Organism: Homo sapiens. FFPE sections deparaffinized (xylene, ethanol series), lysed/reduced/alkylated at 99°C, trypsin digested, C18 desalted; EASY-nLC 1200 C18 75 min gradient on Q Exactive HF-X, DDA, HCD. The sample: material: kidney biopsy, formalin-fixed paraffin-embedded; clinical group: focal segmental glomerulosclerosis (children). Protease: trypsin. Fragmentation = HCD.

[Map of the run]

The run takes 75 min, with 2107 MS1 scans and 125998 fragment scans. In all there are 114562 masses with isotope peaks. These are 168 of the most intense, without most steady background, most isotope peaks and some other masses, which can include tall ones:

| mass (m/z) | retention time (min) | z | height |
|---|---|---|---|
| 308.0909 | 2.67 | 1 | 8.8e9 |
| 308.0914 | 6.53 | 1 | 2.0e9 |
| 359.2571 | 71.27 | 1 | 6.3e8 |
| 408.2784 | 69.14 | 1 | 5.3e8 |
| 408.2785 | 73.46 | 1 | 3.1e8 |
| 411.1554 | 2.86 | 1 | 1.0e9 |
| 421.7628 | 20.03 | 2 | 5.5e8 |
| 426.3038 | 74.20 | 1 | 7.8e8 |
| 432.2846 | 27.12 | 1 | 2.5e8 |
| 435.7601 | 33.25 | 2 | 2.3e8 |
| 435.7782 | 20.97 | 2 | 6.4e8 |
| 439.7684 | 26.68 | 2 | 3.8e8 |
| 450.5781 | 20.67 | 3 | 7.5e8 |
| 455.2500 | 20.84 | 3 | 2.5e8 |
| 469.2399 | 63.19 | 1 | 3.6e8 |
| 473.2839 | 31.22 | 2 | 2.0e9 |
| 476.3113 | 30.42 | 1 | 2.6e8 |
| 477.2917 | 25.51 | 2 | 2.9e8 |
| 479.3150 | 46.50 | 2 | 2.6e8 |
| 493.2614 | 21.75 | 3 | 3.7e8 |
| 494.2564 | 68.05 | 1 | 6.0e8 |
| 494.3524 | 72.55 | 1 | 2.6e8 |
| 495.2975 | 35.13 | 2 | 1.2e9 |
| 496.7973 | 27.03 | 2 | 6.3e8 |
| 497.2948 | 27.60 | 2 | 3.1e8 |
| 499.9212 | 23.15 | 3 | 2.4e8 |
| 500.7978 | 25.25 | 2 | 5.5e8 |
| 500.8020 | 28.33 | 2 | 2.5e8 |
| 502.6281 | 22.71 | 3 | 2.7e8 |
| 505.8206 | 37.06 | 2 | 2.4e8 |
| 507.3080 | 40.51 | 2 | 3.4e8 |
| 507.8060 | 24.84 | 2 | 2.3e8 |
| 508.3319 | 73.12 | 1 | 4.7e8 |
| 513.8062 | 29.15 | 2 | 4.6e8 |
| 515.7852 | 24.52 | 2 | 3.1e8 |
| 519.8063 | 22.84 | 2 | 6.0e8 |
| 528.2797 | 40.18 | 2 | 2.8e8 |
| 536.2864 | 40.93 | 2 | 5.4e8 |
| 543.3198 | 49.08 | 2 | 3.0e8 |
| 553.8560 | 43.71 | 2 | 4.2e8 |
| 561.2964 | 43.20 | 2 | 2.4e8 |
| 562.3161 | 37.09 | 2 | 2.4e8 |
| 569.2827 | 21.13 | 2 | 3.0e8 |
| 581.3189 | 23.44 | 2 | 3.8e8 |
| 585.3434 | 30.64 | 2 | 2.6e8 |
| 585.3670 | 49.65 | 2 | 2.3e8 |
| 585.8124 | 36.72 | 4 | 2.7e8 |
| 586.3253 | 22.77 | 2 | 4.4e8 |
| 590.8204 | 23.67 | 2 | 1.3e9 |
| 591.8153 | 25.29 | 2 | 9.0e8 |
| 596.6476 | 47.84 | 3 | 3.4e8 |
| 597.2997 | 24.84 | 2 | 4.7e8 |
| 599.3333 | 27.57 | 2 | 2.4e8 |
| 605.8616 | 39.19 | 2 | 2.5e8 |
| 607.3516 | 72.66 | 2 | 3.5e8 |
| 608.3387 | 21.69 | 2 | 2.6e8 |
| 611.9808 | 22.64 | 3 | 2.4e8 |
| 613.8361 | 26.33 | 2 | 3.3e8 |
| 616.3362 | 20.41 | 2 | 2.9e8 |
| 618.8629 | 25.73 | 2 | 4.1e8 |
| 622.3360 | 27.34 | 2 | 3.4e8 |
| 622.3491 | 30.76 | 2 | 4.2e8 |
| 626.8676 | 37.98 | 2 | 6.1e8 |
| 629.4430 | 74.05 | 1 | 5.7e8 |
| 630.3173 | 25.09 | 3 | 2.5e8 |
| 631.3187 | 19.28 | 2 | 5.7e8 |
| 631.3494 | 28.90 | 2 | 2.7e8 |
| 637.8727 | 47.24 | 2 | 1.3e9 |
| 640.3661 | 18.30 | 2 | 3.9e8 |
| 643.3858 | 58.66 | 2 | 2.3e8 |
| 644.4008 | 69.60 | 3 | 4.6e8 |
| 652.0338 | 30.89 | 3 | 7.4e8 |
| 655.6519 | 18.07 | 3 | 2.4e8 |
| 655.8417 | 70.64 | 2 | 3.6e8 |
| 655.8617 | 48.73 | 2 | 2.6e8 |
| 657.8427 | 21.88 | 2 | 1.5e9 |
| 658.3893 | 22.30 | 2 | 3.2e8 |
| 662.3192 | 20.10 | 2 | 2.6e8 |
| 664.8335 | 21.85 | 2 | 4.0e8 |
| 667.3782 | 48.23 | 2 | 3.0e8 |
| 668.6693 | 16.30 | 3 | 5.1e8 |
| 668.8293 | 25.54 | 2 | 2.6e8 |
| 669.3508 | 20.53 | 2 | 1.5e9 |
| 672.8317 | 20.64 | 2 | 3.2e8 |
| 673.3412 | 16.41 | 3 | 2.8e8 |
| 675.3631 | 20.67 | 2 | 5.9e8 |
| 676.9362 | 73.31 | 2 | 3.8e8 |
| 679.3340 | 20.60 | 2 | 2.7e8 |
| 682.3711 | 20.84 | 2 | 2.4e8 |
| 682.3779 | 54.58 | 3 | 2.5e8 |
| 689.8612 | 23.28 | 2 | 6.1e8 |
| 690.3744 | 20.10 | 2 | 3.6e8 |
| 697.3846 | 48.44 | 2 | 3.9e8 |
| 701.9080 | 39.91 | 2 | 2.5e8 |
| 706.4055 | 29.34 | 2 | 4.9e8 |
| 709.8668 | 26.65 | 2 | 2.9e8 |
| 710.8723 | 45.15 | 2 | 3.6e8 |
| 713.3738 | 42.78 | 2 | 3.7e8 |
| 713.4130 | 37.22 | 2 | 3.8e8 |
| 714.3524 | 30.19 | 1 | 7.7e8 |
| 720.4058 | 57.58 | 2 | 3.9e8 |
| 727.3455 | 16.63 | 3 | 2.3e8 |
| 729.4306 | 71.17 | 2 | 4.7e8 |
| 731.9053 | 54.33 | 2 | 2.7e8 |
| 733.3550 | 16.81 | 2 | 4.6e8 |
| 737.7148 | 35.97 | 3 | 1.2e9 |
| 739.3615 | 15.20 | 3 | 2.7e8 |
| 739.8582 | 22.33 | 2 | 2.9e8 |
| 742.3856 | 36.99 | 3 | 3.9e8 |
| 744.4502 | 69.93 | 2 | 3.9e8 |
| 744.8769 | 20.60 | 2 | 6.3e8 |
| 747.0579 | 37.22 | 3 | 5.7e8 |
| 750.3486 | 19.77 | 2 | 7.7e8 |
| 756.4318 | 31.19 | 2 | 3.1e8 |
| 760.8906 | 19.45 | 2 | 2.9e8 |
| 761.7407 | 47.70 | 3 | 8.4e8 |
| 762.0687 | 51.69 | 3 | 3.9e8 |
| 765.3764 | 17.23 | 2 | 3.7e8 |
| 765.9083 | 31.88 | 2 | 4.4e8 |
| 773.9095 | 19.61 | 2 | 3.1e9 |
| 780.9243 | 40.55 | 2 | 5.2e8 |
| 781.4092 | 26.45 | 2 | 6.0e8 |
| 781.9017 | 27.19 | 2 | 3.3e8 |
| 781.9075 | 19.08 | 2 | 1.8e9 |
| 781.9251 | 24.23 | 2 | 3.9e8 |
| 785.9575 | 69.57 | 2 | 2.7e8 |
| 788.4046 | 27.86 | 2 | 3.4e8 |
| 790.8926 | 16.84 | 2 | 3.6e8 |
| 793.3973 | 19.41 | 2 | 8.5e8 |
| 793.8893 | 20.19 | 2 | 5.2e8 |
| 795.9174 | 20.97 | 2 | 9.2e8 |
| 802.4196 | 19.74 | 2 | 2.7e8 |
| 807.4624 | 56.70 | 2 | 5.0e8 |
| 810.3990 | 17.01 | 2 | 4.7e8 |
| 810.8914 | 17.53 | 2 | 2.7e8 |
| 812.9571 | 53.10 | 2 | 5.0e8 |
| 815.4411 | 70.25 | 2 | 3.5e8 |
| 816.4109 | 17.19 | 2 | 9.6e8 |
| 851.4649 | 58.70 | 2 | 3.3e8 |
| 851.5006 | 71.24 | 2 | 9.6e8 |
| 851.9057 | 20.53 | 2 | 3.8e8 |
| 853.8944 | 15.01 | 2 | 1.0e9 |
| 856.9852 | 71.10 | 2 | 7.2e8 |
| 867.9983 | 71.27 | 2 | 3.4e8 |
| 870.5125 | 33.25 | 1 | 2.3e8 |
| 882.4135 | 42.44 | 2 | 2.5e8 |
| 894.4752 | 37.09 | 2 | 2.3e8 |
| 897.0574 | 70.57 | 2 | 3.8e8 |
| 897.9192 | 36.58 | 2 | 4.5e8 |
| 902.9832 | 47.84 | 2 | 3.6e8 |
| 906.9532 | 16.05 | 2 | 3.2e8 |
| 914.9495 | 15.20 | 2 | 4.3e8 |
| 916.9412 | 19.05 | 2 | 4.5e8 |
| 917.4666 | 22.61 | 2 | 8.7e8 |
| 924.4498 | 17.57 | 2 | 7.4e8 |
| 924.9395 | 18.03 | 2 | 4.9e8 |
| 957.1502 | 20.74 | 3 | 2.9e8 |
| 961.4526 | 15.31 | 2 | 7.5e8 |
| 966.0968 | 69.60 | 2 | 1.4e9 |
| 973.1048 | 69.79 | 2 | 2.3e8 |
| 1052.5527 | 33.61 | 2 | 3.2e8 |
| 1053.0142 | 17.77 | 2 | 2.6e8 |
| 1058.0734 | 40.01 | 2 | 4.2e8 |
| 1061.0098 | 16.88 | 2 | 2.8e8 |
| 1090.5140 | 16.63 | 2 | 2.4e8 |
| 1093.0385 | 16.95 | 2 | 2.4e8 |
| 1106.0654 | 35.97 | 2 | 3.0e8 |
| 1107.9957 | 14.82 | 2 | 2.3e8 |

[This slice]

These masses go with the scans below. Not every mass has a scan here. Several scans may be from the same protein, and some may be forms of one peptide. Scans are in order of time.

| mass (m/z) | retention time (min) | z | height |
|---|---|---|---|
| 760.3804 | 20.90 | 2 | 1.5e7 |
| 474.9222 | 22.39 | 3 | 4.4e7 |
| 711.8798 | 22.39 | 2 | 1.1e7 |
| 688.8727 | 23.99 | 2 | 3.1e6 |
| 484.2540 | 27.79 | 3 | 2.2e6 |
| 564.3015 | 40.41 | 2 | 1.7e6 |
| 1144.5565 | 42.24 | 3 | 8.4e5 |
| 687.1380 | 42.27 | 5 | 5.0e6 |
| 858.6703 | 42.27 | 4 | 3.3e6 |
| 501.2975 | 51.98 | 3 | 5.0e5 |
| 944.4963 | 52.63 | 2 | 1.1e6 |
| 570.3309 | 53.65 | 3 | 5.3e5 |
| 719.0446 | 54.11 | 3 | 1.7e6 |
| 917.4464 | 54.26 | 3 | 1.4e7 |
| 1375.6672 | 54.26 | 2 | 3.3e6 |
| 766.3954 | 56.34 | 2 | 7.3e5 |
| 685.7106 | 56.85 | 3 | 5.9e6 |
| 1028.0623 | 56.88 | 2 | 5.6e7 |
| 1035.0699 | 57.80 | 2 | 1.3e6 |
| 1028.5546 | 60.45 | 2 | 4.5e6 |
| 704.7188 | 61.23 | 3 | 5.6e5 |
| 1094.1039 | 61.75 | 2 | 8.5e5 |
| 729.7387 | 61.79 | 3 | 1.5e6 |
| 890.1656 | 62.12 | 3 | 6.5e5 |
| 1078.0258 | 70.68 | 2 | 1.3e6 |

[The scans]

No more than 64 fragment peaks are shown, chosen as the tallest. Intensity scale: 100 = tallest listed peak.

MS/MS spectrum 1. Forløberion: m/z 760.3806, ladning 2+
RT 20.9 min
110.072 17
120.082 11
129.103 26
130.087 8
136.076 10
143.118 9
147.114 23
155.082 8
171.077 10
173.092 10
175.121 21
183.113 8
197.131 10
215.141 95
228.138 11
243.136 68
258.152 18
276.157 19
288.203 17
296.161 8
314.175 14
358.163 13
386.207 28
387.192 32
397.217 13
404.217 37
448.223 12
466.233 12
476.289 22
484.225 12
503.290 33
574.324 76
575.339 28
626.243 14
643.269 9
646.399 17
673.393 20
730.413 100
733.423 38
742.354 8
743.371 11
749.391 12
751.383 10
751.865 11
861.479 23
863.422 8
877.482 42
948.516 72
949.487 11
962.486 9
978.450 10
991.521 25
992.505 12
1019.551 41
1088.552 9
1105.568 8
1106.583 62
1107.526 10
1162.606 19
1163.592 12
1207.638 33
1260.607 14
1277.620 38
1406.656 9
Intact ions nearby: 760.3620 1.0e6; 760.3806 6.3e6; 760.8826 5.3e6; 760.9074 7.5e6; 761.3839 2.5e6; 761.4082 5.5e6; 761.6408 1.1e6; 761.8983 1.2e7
Labelled peaks:
m/z 147.114: y1 +K
m/z 276.157: y2 +E
m/z 404.217: y3 +Q
m/z 503.290: y4 +V
m/z 574.324: y5 +A
m/z 673.393: y6 +V
m/z 730.413: y7 +G
m/z 877.482: y8 +F
m/z 991.521: y9 +N
m/z 1105.568: y10 +N
m/z 1277.620: y12 +DG
m/z 1406.656: y13 +E
m/z 243.136: b2 +IE
m/z 358.163: b3 +D
m/z 643.269: b6 +GNN
m/z 129.103: y1-H2O
m/z 130.087: y1-NH3
m/z 386.207: y3-H2O
m/z 387.192: y3-NH3
m/z 1088.552: y10-NH3
m/z 626.243: b6-NH3
m/z 215.141: a2
m/z 751.865: prec-NH3 2+
m/z 120.082: imm F
Candidate: IEDGNNFGVAVQEK
Confidence in the match: 99%
Likely also present: ELATSASQSAVSTLR (2+, m/z 760.91): y1 175.121, y2 288.203, b3 314.175, y4 476.289, y7 733.423, y8 861.479, y9 948.516, y10 1019.551, y11 1106.583, y12 1207.638

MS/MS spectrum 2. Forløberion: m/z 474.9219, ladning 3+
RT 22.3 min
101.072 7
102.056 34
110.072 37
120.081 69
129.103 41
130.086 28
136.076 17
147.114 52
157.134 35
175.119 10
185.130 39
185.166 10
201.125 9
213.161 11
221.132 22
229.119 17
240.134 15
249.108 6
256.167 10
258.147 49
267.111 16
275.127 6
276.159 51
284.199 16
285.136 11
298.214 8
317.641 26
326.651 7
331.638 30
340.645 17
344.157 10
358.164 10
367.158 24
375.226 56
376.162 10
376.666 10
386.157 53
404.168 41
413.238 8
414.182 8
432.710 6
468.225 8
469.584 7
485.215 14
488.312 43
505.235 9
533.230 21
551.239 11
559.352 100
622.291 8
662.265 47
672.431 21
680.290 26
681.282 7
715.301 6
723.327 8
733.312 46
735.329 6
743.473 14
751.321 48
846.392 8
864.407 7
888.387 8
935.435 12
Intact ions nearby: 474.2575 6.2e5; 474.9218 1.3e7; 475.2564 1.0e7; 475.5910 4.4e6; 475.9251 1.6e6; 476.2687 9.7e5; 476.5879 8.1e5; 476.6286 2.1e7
Labelled peaks:
m/z 147.114: y1 +K
m/z 276.159: y2 +E
m/z 375.226: y3 +V
m/z 488.312: y4 +L
m/z 559.352: y5 +A
m/z 672.431: y6 +I
m/z 743.473: y7 +A
m/z 267.111: b2 +EH
m/z 404.168: b3 +H
m/z 551.239: b4 +F
m/z 680.290: b5 +E
m/z 340.645: b5 2+
m/z 751.321: b6 +A
m/z 376.162: b6 2+
m/z 864.407: b7 +I
m/z 432.710: b7 2+
m/z 935.435: b8 +A
m/z 468.225: b8 2+
m/z 129.103: y1-H2O
m/z 130.086: y1-NH3
m/z 258.147: y2-H2O
m/z 386.157: b3-H2O
m/z 533.230: b4-H2O
m/z 662.265: b5-H2O
m/z 331.638: b5-H2O 2+
m/z 733.312: b6-H2O
m/z 367.158: b6-H2O 2+
m/z 846.392: b7-H2O
m/z 102.056: a1
m/z 723.327: a6
m/z 157.134: int AI-CO
m/z 185.130: int AI
m/z 185.166: int LV-CO
m/z 201.125: int VE-CO
m/z 213.161: int LV
m/z 229.119: int VE
m/z 256.167: int AIA
m/z 275.127: int HH
m/z 284.199: int ALV
m/z 285.136: int HF
m/z 298.214: int IAL
m/z 414.182: int HFE
m/z 485.215: int HFEA
m/z 110.072: imm H
m/z 120.081: imm F
Candidate: EHHFEAIALVEK
Confidence in the match: 99%

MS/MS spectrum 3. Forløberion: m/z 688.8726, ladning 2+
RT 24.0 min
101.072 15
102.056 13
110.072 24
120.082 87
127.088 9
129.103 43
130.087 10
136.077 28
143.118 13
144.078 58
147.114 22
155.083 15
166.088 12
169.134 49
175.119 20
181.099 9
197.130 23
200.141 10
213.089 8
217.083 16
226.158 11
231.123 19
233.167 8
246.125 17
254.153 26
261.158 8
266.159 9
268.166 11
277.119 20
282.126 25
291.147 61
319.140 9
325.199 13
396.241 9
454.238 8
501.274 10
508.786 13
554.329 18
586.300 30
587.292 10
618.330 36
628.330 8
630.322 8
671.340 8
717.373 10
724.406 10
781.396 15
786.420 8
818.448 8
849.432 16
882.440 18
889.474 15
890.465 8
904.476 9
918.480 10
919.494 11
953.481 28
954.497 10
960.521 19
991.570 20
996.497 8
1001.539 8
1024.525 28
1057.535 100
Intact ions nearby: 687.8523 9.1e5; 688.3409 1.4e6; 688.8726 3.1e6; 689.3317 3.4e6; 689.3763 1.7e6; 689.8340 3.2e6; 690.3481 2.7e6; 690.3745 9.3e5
Labelled peaks:
m/z 147.114: y1 +K
m/z 261.158: y2 +N
m/z 618.330: y5 +PM(+15.99)L
m/z 781.396: y6 +Y
m/z 882.440: y7 +T
m/z 953.481: y8 +A
m/z 1024.525: y9 +A
m/z 254.153: b3 +VGP
m/z 130.087: y1-NH3
m/z 818.448: y7-CH4SO
m/z 960.521: y9-CH4SO
m/z 630.322: y12-H2O 2+
m/z 129.103: a2
m/z 226.158: a3
m/z 268.166: int PVA
m/z 136.077: imm Y
Candidate: VGPVAATYPM(+15.99)LNK
Confidence in the match: 99%

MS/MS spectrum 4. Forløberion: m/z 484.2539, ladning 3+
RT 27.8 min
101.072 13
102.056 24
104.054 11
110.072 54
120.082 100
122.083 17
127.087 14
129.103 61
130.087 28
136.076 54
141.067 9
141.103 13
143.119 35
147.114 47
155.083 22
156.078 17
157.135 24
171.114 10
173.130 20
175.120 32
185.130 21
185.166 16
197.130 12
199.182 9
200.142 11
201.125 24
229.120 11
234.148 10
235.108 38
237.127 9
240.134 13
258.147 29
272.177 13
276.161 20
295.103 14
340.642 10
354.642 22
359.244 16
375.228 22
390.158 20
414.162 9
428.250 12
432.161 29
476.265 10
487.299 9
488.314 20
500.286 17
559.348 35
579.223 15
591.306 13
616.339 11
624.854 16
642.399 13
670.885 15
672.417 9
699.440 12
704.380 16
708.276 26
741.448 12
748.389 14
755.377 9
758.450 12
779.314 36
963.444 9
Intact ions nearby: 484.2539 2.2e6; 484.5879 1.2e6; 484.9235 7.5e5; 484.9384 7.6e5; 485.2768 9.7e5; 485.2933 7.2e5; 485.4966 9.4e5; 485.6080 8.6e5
Against scan 2, this peptide measures about 28.00 Da heavier. Shared peaks include that scan's y1, y2, y3, y4, y5 and y6. Moved by the same mass, divided by the ion's charge: that scan's b2 to 295.103, b3 to 432.161, b4 to 579.223, b5 to 708.276, b5 2+ to 354.642.
Labelled peaks:
m/z 147.114: y1 +K
m/z 276.161: y2 +E
m/z 375.228: y3 +V
m/z 488.314: y4 +L
m/z 559.348: y5 +A
m/z 672.417: y6 +I
m/z 295.103: b2 +(+27.99)-EH
m/z 432.161: b3 +H
m/z 579.223: b4 +F
m/z 708.276: b5 +E
m/z 354.642: b5 2+
m/z 779.314: b6 +A
m/z 390.158: b6 2+
m/z 963.444: b8 +IA
m/z 129.103: y1-H2O
m/z 130.087: y1-NH3
m/z 258.147: y2-H2O
m/z 428.250: y8-NH3 2+
m/z 157.135: int AI-CO
m/z 185.130: int AI
m/z 201.125: int VE-CO
m/z 229.120: int VE
m/z 102.056: imm E
m/z 110.072: imm H
m/z 120.082: imm F
Candidate: (+27.99)-EHHFEAIALVEK
Confidence in the match: 85%
Competing matches: another sequence or form, 15%

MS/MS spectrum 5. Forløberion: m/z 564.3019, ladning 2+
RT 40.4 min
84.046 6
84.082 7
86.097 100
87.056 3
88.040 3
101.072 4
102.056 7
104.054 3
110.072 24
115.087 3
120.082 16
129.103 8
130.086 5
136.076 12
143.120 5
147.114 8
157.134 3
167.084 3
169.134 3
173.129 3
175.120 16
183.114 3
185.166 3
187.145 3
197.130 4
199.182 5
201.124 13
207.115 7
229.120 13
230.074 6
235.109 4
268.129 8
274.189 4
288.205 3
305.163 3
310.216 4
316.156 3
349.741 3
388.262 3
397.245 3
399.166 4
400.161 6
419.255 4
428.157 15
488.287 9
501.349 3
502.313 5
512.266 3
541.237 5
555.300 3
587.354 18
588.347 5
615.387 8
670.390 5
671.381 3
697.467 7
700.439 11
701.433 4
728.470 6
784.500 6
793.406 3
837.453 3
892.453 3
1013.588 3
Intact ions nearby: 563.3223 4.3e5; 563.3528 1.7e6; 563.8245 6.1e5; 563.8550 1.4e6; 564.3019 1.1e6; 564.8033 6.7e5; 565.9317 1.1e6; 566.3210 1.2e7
Labelled peaks:
m/z 175.120: y1 +R
m/z 488.287: y4 +AIE
m/z 587.354: y5 +V
m/z 700.439: y6 +L
m/z 419.255: y7 2+ +H
m/z 428.157: b3 +(+27.99)-FDH
m/z 541.237: b4 +L
m/z 400.161: a3
m/z 555.300: prec-H2O 2+
m/z 84.046: imm E-H2O
m/z 86.097: imm L/I
m/z 88.040: imm D
m/z 102.056: imm E
m/z 110.072: imm H
m/z 120.082: imm F
Candidate: (+27.99)-FDHLVAIER
Confidence in the match: 85%
Competing matches: another sequence or form, 15%

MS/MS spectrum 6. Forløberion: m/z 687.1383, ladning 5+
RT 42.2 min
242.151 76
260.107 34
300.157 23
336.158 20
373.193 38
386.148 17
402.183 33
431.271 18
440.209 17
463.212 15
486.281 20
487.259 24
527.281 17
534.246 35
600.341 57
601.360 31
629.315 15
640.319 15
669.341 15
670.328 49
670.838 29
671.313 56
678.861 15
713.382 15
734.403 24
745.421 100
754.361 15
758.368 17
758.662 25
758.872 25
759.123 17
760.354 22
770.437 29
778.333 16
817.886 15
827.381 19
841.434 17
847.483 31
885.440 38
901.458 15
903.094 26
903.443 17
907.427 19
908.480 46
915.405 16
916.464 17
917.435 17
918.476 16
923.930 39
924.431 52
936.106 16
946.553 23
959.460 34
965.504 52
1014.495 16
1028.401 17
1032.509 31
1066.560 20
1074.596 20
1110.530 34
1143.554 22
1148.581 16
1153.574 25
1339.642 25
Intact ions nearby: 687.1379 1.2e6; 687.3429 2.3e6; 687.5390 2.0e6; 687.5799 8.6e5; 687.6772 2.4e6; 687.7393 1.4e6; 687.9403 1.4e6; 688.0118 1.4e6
Labelled peaks:
m/z 463.212: y3 +C(+57.02)QR
m/z 534.246: y4 +A
m/z 671.313: y5 +H
m/z 336.158: y5 2+
m/z 885.440: y7 +TL
m/z 1014.495: y8 +E
m/z 1339.642: y11 +PVE
m/z 670.328: y11 2+
m/z 817.886: y14 2+ +HGT
m/z 923.930: y16 2+ +PD
m/z 959.460: y17 2+ +A
m/z 242.151: b2 +LQ
m/z 402.183: b3 +C(+57.02)
m/z 915.405: y16-NH3 2+
m/z 924.431: y16 2+ isotope
Candidate: LQC(+57.02)PQVDLFYLHAPDHGTPVEETLHAC(+57.02)QR
Confidence in the match: 90%
Likely also present: VC(+57.02)LIGC(+57.02)GFSTGYGSAVNVAK (3+, m/z 687.34): b2 260.107, b3 373.193, b4 486.281, y8 745.421, b7 760.354, b8 907.427, y11 1066.560

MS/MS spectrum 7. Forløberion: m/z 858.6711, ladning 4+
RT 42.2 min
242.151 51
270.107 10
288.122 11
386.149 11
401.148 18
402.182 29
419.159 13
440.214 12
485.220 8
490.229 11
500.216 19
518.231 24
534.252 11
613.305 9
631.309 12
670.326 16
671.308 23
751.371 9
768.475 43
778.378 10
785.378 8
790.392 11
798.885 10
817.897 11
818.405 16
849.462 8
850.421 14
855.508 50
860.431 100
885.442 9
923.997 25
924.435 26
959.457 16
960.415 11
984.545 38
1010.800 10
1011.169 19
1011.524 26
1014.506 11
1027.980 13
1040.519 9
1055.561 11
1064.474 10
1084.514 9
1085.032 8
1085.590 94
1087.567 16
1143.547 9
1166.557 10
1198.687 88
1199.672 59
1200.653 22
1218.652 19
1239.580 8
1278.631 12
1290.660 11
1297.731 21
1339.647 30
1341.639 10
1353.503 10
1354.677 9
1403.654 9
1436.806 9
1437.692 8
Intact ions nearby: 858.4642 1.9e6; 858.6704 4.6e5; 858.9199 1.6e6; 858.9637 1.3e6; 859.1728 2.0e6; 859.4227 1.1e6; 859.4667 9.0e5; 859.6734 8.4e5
Same neutral mass as scan 6, at another charge and at about the same time. Shared peaks include that scan's b3, y4, y5, y7, y11, y11 2+, y14 2+ and y17 2+.
Labelled peaks:
m/z 534.252: y4
m/z 671.308: y5 +H
m/z 885.442: y7 +TL
m/z 1339.647: y11
m/z 670.326: y11 2+
m/z 817.897: y14 2+ +HGT
m/z 959.457: y17 2+ +APD
m/z 1027.980: y18 2+ +H
m/z 1084.514: y19 2+ +L
m/z 1239.580: y21 2+ +FY
m/z 242.151: b2 +LQ
m/z 402.182: b3 +C(+57.02)
m/z 818.405: y14 2+ isotope
Candidate: LQC(+57.02)PQVDLFYLHAPDHGTPVEETLHAC(+57.02)QR
Confidence in the match: 90%

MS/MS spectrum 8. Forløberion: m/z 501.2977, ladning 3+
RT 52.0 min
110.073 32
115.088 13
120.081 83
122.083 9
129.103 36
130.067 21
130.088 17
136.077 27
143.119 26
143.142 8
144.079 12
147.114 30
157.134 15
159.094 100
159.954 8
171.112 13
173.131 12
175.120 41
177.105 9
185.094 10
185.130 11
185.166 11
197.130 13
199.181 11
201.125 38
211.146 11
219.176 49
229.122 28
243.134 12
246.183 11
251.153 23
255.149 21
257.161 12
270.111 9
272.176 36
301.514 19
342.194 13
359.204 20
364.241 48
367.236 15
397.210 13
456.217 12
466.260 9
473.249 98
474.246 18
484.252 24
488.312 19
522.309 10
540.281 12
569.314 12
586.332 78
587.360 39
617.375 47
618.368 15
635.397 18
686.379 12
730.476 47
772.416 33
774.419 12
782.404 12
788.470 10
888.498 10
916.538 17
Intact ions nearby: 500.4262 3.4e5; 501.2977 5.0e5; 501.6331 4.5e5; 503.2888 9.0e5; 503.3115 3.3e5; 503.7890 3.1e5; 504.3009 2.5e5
Labelled peaks:
m/z 175.120: y1 +R
m/z 272.176: y2 +P
m/z 359.204: y3 +S
m/z 473.249: y4 +N
m/z 586.332: y5 +I
m/z 772.416: y6 +W
m/z 251.153: b2 +LH
m/z 364.241: b3 +L
m/z 617.375: b6 +PVG
m/z 916.538: b8 +LW
m/z 255.149: y2-NH3
m/z 456.217: y4-NH3
m/z 569.314: y5-NH3
m/z 686.379: y12-NH3 2+
m/z 143.119: int GL-CO
m/z 171.112: int GL
m/z 185.094: int SP
m/z 197.130: int PV
m/z 211.146: int LP
m/z 367.236: int LPVG
m/z 110.073: imm H
m/z 159.094: imm W
Candidate: LHLPVGLWINSPR
Confidence in the match: 99%

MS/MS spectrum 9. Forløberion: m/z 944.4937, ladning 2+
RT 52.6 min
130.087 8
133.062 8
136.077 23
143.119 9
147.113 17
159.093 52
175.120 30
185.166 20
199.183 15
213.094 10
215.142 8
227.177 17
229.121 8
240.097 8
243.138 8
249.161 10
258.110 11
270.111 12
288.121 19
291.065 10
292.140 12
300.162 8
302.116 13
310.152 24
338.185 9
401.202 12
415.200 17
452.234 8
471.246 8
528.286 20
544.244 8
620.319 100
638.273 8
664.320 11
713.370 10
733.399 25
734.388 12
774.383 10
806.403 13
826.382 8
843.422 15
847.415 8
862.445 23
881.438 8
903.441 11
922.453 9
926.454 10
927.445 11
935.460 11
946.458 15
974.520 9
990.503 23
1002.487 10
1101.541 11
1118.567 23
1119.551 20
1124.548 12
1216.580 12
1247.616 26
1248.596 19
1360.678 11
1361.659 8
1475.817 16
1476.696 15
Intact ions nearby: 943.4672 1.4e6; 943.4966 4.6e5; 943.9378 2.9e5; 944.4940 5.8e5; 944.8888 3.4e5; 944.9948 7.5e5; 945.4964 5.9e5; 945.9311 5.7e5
Labelled peaks:
m/z 175.120: y1 +R
m/z 338.185: y2 +Y
m/z 452.234: y3 +N
m/z 620.319: y5 +PA
m/z 733.399: y6 +L
m/z 862.445: y7 +E
m/z 990.503: y8 +Q
m/z 1118.567: y9 +Q
m/z 1247.616: y10 +E
m/z 1360.678: y11 +L
m/z 227.177: b2 +LL
m/z 528.286: b4 +WD
m/z 1101.541: y9-NH3
m/z 881.438: b7-NH3
m/z 199.183: a2
m/z 215.142: int LE-CO
m/z 229.121: int DL
m/z 243.138: int LE
m/z 258.110: int EQ
m/z 302.116: int WD
m/z 415.200: int LWD
m/z 544.244: int WDLE
m/z 136.077: imm Y
m/z 159.093: imm W
Candidate: LLWDLEQQELPANYR
Confidence in the match: 99%

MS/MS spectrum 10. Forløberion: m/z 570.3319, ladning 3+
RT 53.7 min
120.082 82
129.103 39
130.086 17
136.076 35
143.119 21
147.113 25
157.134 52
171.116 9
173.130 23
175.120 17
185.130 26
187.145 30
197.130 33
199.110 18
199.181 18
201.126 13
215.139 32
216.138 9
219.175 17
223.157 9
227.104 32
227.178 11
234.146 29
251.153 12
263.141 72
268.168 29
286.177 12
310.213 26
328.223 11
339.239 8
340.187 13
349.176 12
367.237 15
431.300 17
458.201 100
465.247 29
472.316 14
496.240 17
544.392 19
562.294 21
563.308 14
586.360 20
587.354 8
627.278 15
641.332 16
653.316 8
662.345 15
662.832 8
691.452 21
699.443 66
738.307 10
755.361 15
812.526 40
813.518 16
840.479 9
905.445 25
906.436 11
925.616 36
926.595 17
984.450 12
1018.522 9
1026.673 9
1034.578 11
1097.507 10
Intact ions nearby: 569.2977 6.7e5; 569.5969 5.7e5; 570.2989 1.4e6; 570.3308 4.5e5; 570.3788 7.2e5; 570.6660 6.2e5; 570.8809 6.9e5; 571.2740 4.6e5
Labelled peaks:
m/z 147.113: y1 +K
m/z 431.300: y4 +AAK(+14.02)
m/z 544.392: y5 +L
m/z 691.452: y6 +F
m/z 1034.578: y9 +DDL
m/z 251.153: b2 +HL
m/z 465.247: b4 +VD
m/z 562.294: b5 +P
m/z 905.445: b8 +IDD
m/z 1018.522: b9 +L
m/z 129.103: y1-H2O
m/z 130.086: y1-NH3
m/z 223.157: a2
m/z 120.082: imm F
Candidate: HLVDPIDDLFLAAK(+14.02)K
Confidence in the match: 85%
Competing matches: another sequence or form, 15%

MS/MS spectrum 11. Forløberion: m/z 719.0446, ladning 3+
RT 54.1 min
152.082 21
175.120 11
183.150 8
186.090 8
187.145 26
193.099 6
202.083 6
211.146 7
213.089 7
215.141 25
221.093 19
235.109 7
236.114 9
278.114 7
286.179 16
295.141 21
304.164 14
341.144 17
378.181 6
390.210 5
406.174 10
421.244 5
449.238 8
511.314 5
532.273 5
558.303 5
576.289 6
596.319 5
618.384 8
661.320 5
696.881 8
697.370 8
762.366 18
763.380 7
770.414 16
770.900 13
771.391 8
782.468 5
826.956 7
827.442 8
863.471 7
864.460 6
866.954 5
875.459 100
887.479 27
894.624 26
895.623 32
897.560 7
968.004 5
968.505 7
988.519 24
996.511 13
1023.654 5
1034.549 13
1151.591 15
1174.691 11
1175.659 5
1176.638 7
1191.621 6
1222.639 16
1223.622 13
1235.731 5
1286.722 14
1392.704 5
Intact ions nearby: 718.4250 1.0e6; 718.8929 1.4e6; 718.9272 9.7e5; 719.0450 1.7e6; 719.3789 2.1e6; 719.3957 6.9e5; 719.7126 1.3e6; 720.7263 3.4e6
Labelled peaks:
m/z 175.120: y1 +R
m/z 390.210: y4 +SGA
m/z 576.289: y5 +W
m/z 887.479: y8 +PTL
m/z 1034.549: y9 +F
m/z 1176.638: y10 +K(+14.02)
m/z 1392.704: y12 +SE
m/z 770.414: y13 2+ +F
m/z 826.956: y14 2+ +L
m/z 875.459: y15 2+ +P
m/z 968.004: y17 2+ +GQ
m/z 996.511: y18 2+ +G
m/z 221.093: b2 +YG
m/z 278.114: b3 +G
m/z 406.174: b4 +Q
m/z 763.380: b7 +PLF
m/z 866.954: y15-NH3 2+
m/z 193.099: a2
m/z 378.181: a4
m/z 968.505: y17 2+ isotope
Candidate: YGGQPLFSEK(+14.02)FPTLWSGAR
Confidence in the match: 80%
Competing matches: YGGQPLFSE(+14.02)KFPTLWSGAR, 10%
The doubt is over which residue is modified.

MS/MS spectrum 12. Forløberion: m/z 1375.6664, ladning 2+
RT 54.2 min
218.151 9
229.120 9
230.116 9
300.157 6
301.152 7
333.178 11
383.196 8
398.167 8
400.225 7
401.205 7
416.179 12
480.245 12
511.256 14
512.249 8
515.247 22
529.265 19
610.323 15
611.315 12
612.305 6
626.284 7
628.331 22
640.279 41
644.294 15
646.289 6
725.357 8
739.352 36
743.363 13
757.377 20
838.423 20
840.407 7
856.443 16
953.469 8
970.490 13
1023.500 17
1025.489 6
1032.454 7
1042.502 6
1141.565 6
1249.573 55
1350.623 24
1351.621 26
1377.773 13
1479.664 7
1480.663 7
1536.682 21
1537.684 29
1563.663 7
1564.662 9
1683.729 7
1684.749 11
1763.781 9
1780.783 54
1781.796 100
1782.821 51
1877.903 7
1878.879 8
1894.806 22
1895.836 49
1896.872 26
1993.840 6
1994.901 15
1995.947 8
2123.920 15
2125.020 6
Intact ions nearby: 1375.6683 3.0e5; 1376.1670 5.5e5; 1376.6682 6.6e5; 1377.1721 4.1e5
Labelled peaks:
m/z 218.151: y2 +AK
m/z 333.178: y3 +D
m/z 480.245: y4 +F
m/z 640.279: y5 +C(+57.02)
m/z 739.352: y6 +V
m/z 838.423: y7 +V
m/z 1023.500: y9 +GQ
m/z 1350.623: y12 +TPE
m/z 1479.664: y13 +E
m/z 229.120: b2 +ID
m/z 300.157: b3 +A
m/z 401.205: b4 +T
m/z 529.265: b5 +Q
m/z 628.331: b6 +V
m/z 757.377: b7 +E
m/z 856.443: b8 +V
m/z 970.490: b9 +N
m/z 1763.781: y16-NH3
m/z 383.196: b4-H2O
m/z 511.256: b5-H2O
m/z 610.323: b6-H2O
m/z 611.315: b6-NH3
m/z 953.469: b9-NH3
m/z 230.116: int TQ
m/z 301.152: int ATQ
m/z 416.179: int DATQ
m/z 1351.621: y12 isotope
m/z 1480.663: y13 isotope
Candidate: IDATQVEVNPFGETPEGQVVC(+57.02)FDAK
Confidence in the match: 99%

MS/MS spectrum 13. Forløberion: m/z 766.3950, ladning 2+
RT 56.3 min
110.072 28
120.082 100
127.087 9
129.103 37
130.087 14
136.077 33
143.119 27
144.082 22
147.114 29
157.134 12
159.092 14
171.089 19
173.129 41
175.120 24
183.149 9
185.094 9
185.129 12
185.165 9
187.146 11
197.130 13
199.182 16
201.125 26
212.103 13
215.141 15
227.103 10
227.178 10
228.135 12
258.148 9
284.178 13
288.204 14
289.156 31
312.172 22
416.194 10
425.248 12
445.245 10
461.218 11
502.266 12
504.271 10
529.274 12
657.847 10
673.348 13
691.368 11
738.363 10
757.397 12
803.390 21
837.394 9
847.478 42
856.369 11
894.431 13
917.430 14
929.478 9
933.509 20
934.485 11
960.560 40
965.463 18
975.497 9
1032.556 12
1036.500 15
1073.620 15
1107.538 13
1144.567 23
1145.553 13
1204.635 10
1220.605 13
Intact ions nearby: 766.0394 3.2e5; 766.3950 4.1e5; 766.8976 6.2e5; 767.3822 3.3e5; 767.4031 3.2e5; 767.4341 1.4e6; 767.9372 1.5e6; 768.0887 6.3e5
Labelled peaks:
m/z 147.114: y1 +K
m/z 803.390: y7
m/z 917.430: y8 +N
m/z 1144.567: y11 +GGL
m/z 289.156: b2 +(+27.99)-IF
m/z 445.245: b4 +VG
m/z 502.266: b5 +G
m/z 129.103: y1-H2O
m/z 130.087: y1-NH3
m/z 258.148: y2-H2O
m/z 757.397: prec-H2O 2+
m/z 228.135: int GGL
m/z 120.082: imm F
Candidate: (+27.99)-IFVGGLNPEATEEK
Confidence in the match: 85%
Competing matches: another sequence or form, 15%

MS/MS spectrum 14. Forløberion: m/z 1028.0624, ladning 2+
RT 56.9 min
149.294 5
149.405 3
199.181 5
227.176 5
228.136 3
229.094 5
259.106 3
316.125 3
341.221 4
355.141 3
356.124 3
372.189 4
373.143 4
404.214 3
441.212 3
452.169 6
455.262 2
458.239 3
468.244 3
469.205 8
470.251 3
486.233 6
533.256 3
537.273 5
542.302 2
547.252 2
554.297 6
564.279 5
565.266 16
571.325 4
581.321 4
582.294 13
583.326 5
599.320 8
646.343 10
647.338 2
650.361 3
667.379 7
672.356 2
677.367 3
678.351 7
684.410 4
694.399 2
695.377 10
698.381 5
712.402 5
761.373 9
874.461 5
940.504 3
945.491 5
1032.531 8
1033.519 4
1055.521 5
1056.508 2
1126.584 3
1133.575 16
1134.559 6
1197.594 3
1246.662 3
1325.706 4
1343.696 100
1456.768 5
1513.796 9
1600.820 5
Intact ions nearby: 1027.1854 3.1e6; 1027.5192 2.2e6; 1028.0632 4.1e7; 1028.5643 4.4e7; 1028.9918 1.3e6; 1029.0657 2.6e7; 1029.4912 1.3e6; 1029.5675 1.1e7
Labelled peaks:
m/z 404.214: y4
m/z 533.256: y5 +E
m/z 646.343: y6 +L
m/z 761.373: y7 +D
m/z 874.461: y8 +I
m/z 945.491: y9 +A
m/z 1032.531: y10 +S
m/z 1133.575: y11 +T
m/z 1246.662: y12 +I
m/z 1343.696: y13 +P
m/z 672.356: y13 2+
m/z 1456.768: y14 +L
m/z 1513.796: y15 +G
m/z 1600.820: y16 +S
m/z 227.176: b2 +IL
m/z 341.221: b3 +N
m/z 455.262: b4 +N
m/z 542.302: b5 +S
m/z 599.320: b6 +G
m/z 712.402: b7 +L
m/z 1325.706: y13-H2O
m/z 582.294: b6-NH3
m/z 694.399: b7-H2O
m/z 695.377: b7-NH3
m/z 199.181: a2
m/z 571.325: a6
m/z 684.410: a7
m/z 228.136: int LN
m/z 229.094: int NN
m/z 259.106: int NSG
m/z 316.125: int NNS
m/z 372.189: int NSGL
Candidate: ILNNSGLPITSAIDLEDAAK
Confidence in the match: 99%

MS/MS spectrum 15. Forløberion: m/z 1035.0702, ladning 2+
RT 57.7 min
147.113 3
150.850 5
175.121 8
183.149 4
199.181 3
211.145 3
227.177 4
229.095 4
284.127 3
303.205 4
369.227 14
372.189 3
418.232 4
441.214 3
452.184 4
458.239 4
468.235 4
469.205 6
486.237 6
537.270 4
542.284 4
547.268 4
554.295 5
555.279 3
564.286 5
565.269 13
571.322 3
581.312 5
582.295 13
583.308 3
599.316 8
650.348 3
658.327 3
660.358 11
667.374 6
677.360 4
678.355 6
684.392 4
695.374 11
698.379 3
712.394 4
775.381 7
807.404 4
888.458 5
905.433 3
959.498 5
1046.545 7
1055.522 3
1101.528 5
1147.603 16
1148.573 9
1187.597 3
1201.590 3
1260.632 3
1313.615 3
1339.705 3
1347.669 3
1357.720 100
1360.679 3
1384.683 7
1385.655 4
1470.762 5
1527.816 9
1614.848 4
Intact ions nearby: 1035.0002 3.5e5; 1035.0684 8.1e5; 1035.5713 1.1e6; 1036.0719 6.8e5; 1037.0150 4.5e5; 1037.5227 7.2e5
Labelled peaks: no assignments
Candidate: no confident match

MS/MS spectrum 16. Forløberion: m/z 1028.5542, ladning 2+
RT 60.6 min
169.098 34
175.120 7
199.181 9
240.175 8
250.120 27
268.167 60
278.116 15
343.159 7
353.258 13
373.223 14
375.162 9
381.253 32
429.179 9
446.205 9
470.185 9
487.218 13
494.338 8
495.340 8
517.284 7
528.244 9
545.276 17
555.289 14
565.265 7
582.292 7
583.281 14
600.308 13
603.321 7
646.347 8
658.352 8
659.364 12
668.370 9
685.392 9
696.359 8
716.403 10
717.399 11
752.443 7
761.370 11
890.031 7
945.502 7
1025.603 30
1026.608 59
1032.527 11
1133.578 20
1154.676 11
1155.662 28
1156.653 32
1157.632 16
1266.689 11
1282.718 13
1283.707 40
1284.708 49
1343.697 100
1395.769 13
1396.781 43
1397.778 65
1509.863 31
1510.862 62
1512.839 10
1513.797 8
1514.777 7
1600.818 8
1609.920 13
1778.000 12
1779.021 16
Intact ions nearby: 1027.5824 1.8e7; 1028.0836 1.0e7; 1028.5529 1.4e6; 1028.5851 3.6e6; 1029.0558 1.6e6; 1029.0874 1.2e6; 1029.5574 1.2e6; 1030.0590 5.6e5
Labelled peaks:
m/z 646.347: y6
m/z 761.370: y7 +D
m/z 945.502: y9 +AI
m/z 1032.527: y10 +S
m/z 1133.578: y11 +T
m/z 1343.697: y13 +PI
m/z 1513.797: y15 +GL
m/z 1600.818: y16 +S
m/z 600.308: b6
m/z 582.292: b6-H2O
m/z 583.281: b6-NH3
m/z 696.359: b7-NH3
m/z 199.181: a2
Candidate: ILNN(+0.98)SGLPITSAIDLEDAAK
Confidence in the match: 45%
Competing matches: ILN(+0.98)NSGLPITSAIDLEDAAK, 40%
The doubt is over which residue is modified.

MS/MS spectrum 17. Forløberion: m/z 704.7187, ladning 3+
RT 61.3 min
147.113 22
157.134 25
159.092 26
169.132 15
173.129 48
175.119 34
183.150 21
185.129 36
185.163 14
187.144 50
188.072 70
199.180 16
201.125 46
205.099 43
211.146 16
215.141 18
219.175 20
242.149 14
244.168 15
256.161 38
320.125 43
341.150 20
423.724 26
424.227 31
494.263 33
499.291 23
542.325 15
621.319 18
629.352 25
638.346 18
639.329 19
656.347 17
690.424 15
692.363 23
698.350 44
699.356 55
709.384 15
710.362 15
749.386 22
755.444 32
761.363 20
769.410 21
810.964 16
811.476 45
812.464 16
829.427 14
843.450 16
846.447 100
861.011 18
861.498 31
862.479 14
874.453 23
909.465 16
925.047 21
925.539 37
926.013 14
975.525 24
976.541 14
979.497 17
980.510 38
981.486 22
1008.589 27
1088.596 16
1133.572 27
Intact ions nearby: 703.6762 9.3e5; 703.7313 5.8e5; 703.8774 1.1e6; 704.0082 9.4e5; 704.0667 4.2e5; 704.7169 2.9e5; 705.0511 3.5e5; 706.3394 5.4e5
Labelled peaks:
m/z 147.113: y1 +K
m/z 761.363: y7
m/z 874.453: y8 +I
m/z 1133.572: y11 +TSA
m/z 656.347: b6
m/z 769.410: b7 +L
m/z 201.125: y2-NH3
m/z 494.263: b4-H2O
Candidate: (+57.02)-ILNNSGLPITSAIDLEDAAK
Confidence in the match: 35%
Competing matches: another sequence or form, 65%

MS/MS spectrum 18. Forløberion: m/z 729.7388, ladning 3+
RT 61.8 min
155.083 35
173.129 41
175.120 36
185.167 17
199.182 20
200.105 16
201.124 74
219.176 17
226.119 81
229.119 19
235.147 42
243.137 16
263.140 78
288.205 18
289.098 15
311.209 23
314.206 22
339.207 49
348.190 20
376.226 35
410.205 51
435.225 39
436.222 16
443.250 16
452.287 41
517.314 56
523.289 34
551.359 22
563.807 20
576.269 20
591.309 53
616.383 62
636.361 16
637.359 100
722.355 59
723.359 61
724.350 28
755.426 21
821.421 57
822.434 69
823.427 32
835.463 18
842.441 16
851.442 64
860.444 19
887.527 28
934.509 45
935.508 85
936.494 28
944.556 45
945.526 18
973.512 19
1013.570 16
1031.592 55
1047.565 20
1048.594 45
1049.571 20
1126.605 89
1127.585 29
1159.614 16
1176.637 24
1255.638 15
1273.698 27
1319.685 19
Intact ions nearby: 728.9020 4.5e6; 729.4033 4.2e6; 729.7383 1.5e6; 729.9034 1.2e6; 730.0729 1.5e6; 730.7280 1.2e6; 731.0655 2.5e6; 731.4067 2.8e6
Labelled peaks:
m/z 175.120: y1 +R
m/z 288.205: y2 +L
m/z 517.314: y4 +TQ
m/z 616.383: y5 +V
m/z 887.527: y8 +GTL
m/z 944.556: y9 +G
m/z 1031.592: y10 +S
m/z 1319.685: y12 +C(+57.02)Q
m/z 201.124: b2 +SL
m/z 314.206: b3 +L
m/z 443.250: b4 +E
m/z 755.426: b7 +AQL
m/z 1013.570: y10-H2O
m/z 173.129: a2
Candidate: SLLEAQLLC(+57.02)QSGGTLVTQLR
Confidence in the match: 99%

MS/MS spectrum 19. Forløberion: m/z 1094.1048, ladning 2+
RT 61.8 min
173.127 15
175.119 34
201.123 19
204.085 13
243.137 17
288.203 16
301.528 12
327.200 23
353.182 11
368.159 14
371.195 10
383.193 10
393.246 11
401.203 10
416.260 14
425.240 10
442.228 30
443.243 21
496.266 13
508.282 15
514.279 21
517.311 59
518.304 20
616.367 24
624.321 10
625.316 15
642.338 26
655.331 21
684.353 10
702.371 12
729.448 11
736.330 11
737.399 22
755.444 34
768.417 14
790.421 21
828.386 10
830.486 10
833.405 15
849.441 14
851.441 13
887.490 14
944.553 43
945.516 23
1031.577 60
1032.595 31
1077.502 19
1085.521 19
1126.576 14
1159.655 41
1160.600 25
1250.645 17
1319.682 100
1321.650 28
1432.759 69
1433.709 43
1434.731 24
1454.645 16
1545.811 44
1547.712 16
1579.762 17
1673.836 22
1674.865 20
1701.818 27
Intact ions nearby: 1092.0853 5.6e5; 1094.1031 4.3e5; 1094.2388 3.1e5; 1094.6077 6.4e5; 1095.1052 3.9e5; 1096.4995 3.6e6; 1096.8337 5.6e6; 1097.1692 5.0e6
The same neutral mass as scan 18, at another charge and at about the same time. Recurring here: that scan's b2, b4, y1, y2, y4, y9, y10 and y12.
Labelled peaks:
m/z 175.119: y1 +R
m/z 288.203: y2 +L
m/z 416.260: y3 +Q
m/z 517.311: y4 +T
m/z 616.367: y5 +V
m/z 729.448: y6 +L
m/z 944.553: y9 +GGT
m/z 1031.577: y10 +S
m/z 1159.655: y11 +Q
m/z 1319.682: y12 +C(+57.02)
m/z 1432.759: y13 +L
m/z 1545.811: y14 +L
m/z 201.123: b2 +SL
m/z 443.243: b4 +LE
m/z 514.279: b5 +A
m/z 642.338: b6 +Q
m/z 755.444: b7 +L
m/z 425.240: b4-H2O
m/z 625.316: b6-NH3
m/z 173.127: a2
m/z 442.228: int LEAQ
Candidate: SLLEAQLLC(+57.02)QSGGTLVTQLR
Confidence in the match: 99%

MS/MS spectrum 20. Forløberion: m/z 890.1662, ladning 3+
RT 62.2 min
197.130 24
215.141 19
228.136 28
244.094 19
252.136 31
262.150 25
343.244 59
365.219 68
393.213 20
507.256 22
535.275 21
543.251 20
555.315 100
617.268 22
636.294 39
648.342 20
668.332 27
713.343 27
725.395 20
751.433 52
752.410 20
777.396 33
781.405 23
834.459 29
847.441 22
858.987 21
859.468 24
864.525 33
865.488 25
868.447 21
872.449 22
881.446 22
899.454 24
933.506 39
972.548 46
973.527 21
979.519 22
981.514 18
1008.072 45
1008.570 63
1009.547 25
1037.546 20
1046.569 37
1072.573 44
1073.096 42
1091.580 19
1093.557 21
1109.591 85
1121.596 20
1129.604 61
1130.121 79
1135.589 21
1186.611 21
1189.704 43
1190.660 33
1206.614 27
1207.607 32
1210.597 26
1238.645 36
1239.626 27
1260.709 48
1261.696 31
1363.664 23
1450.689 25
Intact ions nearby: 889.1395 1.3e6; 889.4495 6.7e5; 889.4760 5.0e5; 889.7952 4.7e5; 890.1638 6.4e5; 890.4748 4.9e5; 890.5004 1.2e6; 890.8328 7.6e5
Labelled peaks:
m/z 555.315: y5
m/z 751.433: y7 +PV
m/z 864.525: y8 +I
m/z 1189.704: y11 +PLD
m/z 1260.709: y12 +A
m/z 858.987: y16 2+
m/z 972.548: y18 2+ +NL
m/z 1008.072: y19 2+ +A
m/z 1129.604: y21 2+ +NE
m/z 1261.696: b24 2+
m/z 393.213: b4-H2O
m/z 507.256: b5-H2O
m/z 636.294: b6-H2O
m/z 1008.570: y19 2+ isotope
Candidate: EPALNEANLSNLK(+14.02)APLDIPVPDPVK
Confidence in the match: 35%
Competing matches: another sequence or form, 65%

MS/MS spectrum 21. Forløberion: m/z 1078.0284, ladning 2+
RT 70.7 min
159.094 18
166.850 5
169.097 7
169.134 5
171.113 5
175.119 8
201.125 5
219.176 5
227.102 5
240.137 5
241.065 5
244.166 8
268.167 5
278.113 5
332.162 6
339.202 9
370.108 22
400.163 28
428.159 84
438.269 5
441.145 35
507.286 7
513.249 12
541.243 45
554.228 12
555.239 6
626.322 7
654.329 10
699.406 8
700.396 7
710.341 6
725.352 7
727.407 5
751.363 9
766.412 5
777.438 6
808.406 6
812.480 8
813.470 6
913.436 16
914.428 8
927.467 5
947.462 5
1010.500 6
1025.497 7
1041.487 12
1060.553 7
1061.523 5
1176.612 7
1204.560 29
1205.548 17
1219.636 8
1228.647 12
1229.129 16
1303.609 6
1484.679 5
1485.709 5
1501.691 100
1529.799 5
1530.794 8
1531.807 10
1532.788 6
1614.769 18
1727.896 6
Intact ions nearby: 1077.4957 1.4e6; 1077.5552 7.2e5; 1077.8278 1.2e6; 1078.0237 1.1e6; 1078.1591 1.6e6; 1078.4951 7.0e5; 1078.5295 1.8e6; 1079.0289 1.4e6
Labelled peaks:
m/z 175.119: y1 +R
m/z 725.352: y6
m/z 913.436: y8 +GM
m/z 1041.487: y9 +Q
m/z 1204.560: y10 +Y
m/z 1303.609: y11 +V
m/z 1501.691: y13 +PT
m/z 1614.769: y14 +L
m/z 1727.896: y15 +I
m/z 428.159: b4
m/z 541.243: b5 +I
m/z 654.329: b6 +L
m/z 751.363: b7 +P
m/z 1484.679: y13-NH3
m/z 1025.497: y18-H2O 2+
m/z 400.163: a4
m/z 513.249: a5
m/z 201.125: int TV
m/z 278.113: int YN
m/z 159.094: imm W
Candidate: SN(-17.03)GWILPTVYQGMYNATTR
Confidence in the match: 70%
Competing matches: another sequence or form, 30%

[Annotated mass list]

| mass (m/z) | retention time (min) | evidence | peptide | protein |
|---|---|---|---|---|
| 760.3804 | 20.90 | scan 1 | IEDGNNFGVAVQEK | PSME1 |
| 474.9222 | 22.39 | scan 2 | EHHFEAIALVEK | AKR7A2 |
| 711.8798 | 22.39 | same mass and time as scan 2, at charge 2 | EHHFEAIALVEK | AKR7A2 |
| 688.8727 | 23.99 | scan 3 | VGPVAATYPM(+15.99)LNK | ISYNA1 |
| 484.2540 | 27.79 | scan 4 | (+27.99)-EHHFEAIALVEK | AKR7A2 |
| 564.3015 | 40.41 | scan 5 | (+27.99)-FDHLVAIER | DGLUCY |
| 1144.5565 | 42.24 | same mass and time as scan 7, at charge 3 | LQC(+57.02)PQVDLFYLHAPDHGTPVEETLHAC(+57.02)QR | AKR7A2 |
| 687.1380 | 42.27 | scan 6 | LQC(+57.02)PQVDLFYLHAPDHGTPVEETLHAC(+57.02)QR | AKR7A2 |
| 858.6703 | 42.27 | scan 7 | LQC(+57.02)PQVDLFYLHAPDHGTPVEETLHAC(+57.02)QR | AKR7A2 |
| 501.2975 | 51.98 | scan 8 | LHLPVGLWINSPR | RASIP1 |
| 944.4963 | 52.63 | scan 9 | LLWDLEQQELPANYR | RASIP1 |
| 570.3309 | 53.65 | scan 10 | HLVDPIDDLFLAAK(+14.02)K | DGLUCY |
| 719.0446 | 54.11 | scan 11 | YGGQPLFSEK(+14.02)FPTLWSGAR (site uncertain) | HNRNPUL2 |
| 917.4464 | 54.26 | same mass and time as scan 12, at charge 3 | IDATQVEVNPFGETPEGQVVC(+57.02)FDAK | SUCLG2 |
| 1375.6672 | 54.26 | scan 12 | IDATQVEVNPFGETPEGQVVC(+57.02)FDAK | SUCLG2 |
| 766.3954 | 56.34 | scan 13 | (+27.99)-IFVGGLNPEATEEK | a variant or close relative of HNRNPAB |
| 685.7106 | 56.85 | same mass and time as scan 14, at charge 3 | ILNNSGLPITSAIDLEDAAK | SUCLG2 |
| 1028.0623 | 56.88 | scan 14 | ILNNSGLPITSAIDLEDAAK | SUCLG2 |
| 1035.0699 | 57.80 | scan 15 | unassigned | - |
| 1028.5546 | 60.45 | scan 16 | ILNN(+0.98)SGLPITSAIDLEDAAK (site uncertain) | SUCLG2 |
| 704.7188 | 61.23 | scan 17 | (+57.02)-ILNNSGLPITSAIDLEDAAK (only a guess) | SUCLG2, if the peptide is right |
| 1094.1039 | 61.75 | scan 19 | SLLEAQLLC(+57.02)QSGGTLVTQLR | CDHR5 |
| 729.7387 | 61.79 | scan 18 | SLLEAQLLC(+57.02)QSGGTLVTQLR | CDHR5 |
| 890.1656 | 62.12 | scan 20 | EPALNEANLSNLK(+14.02)APLDIPVPDPVK (only a guess) | PSME1, if the peptide is right |
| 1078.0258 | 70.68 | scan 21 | SN(-17.03)GWILPTVYQGMYNATTR (uncertain) | AKR7A2, if the peptide is right |

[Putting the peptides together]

- Scans 2, 4, 6 and 7: 2 peptides of Aflatoxin B1 aldehyde reductase member 2 (AKR7A2, O43488). These scans cover residues 130-158 and 267-278 of its 359 residues. Scan 21 may belong here too.
- Scans 5 and 10: 2 peptides of D-glutamate cyclase, mitochondrial (DGLUCY, Q7Z3D6). These scans cover residues 428-436 and 455-469 of its 616 residues.
- Scans 8 and 9: 2 peptides of Ras-interacting protein 1 (RASIP1, Q5U651). These scans cover residues 17-29 and 940-954 of its 963 residues.
- Scans 12, 14 and 16: 2 peptides of Succinate--CoA ligase [GDP-forming] subunit beta, mitochondrial (SUCLG2, Q96I99). These scans cover residues 235-259 and 404-423 of its 432 residues. Scan 17 may belong here too.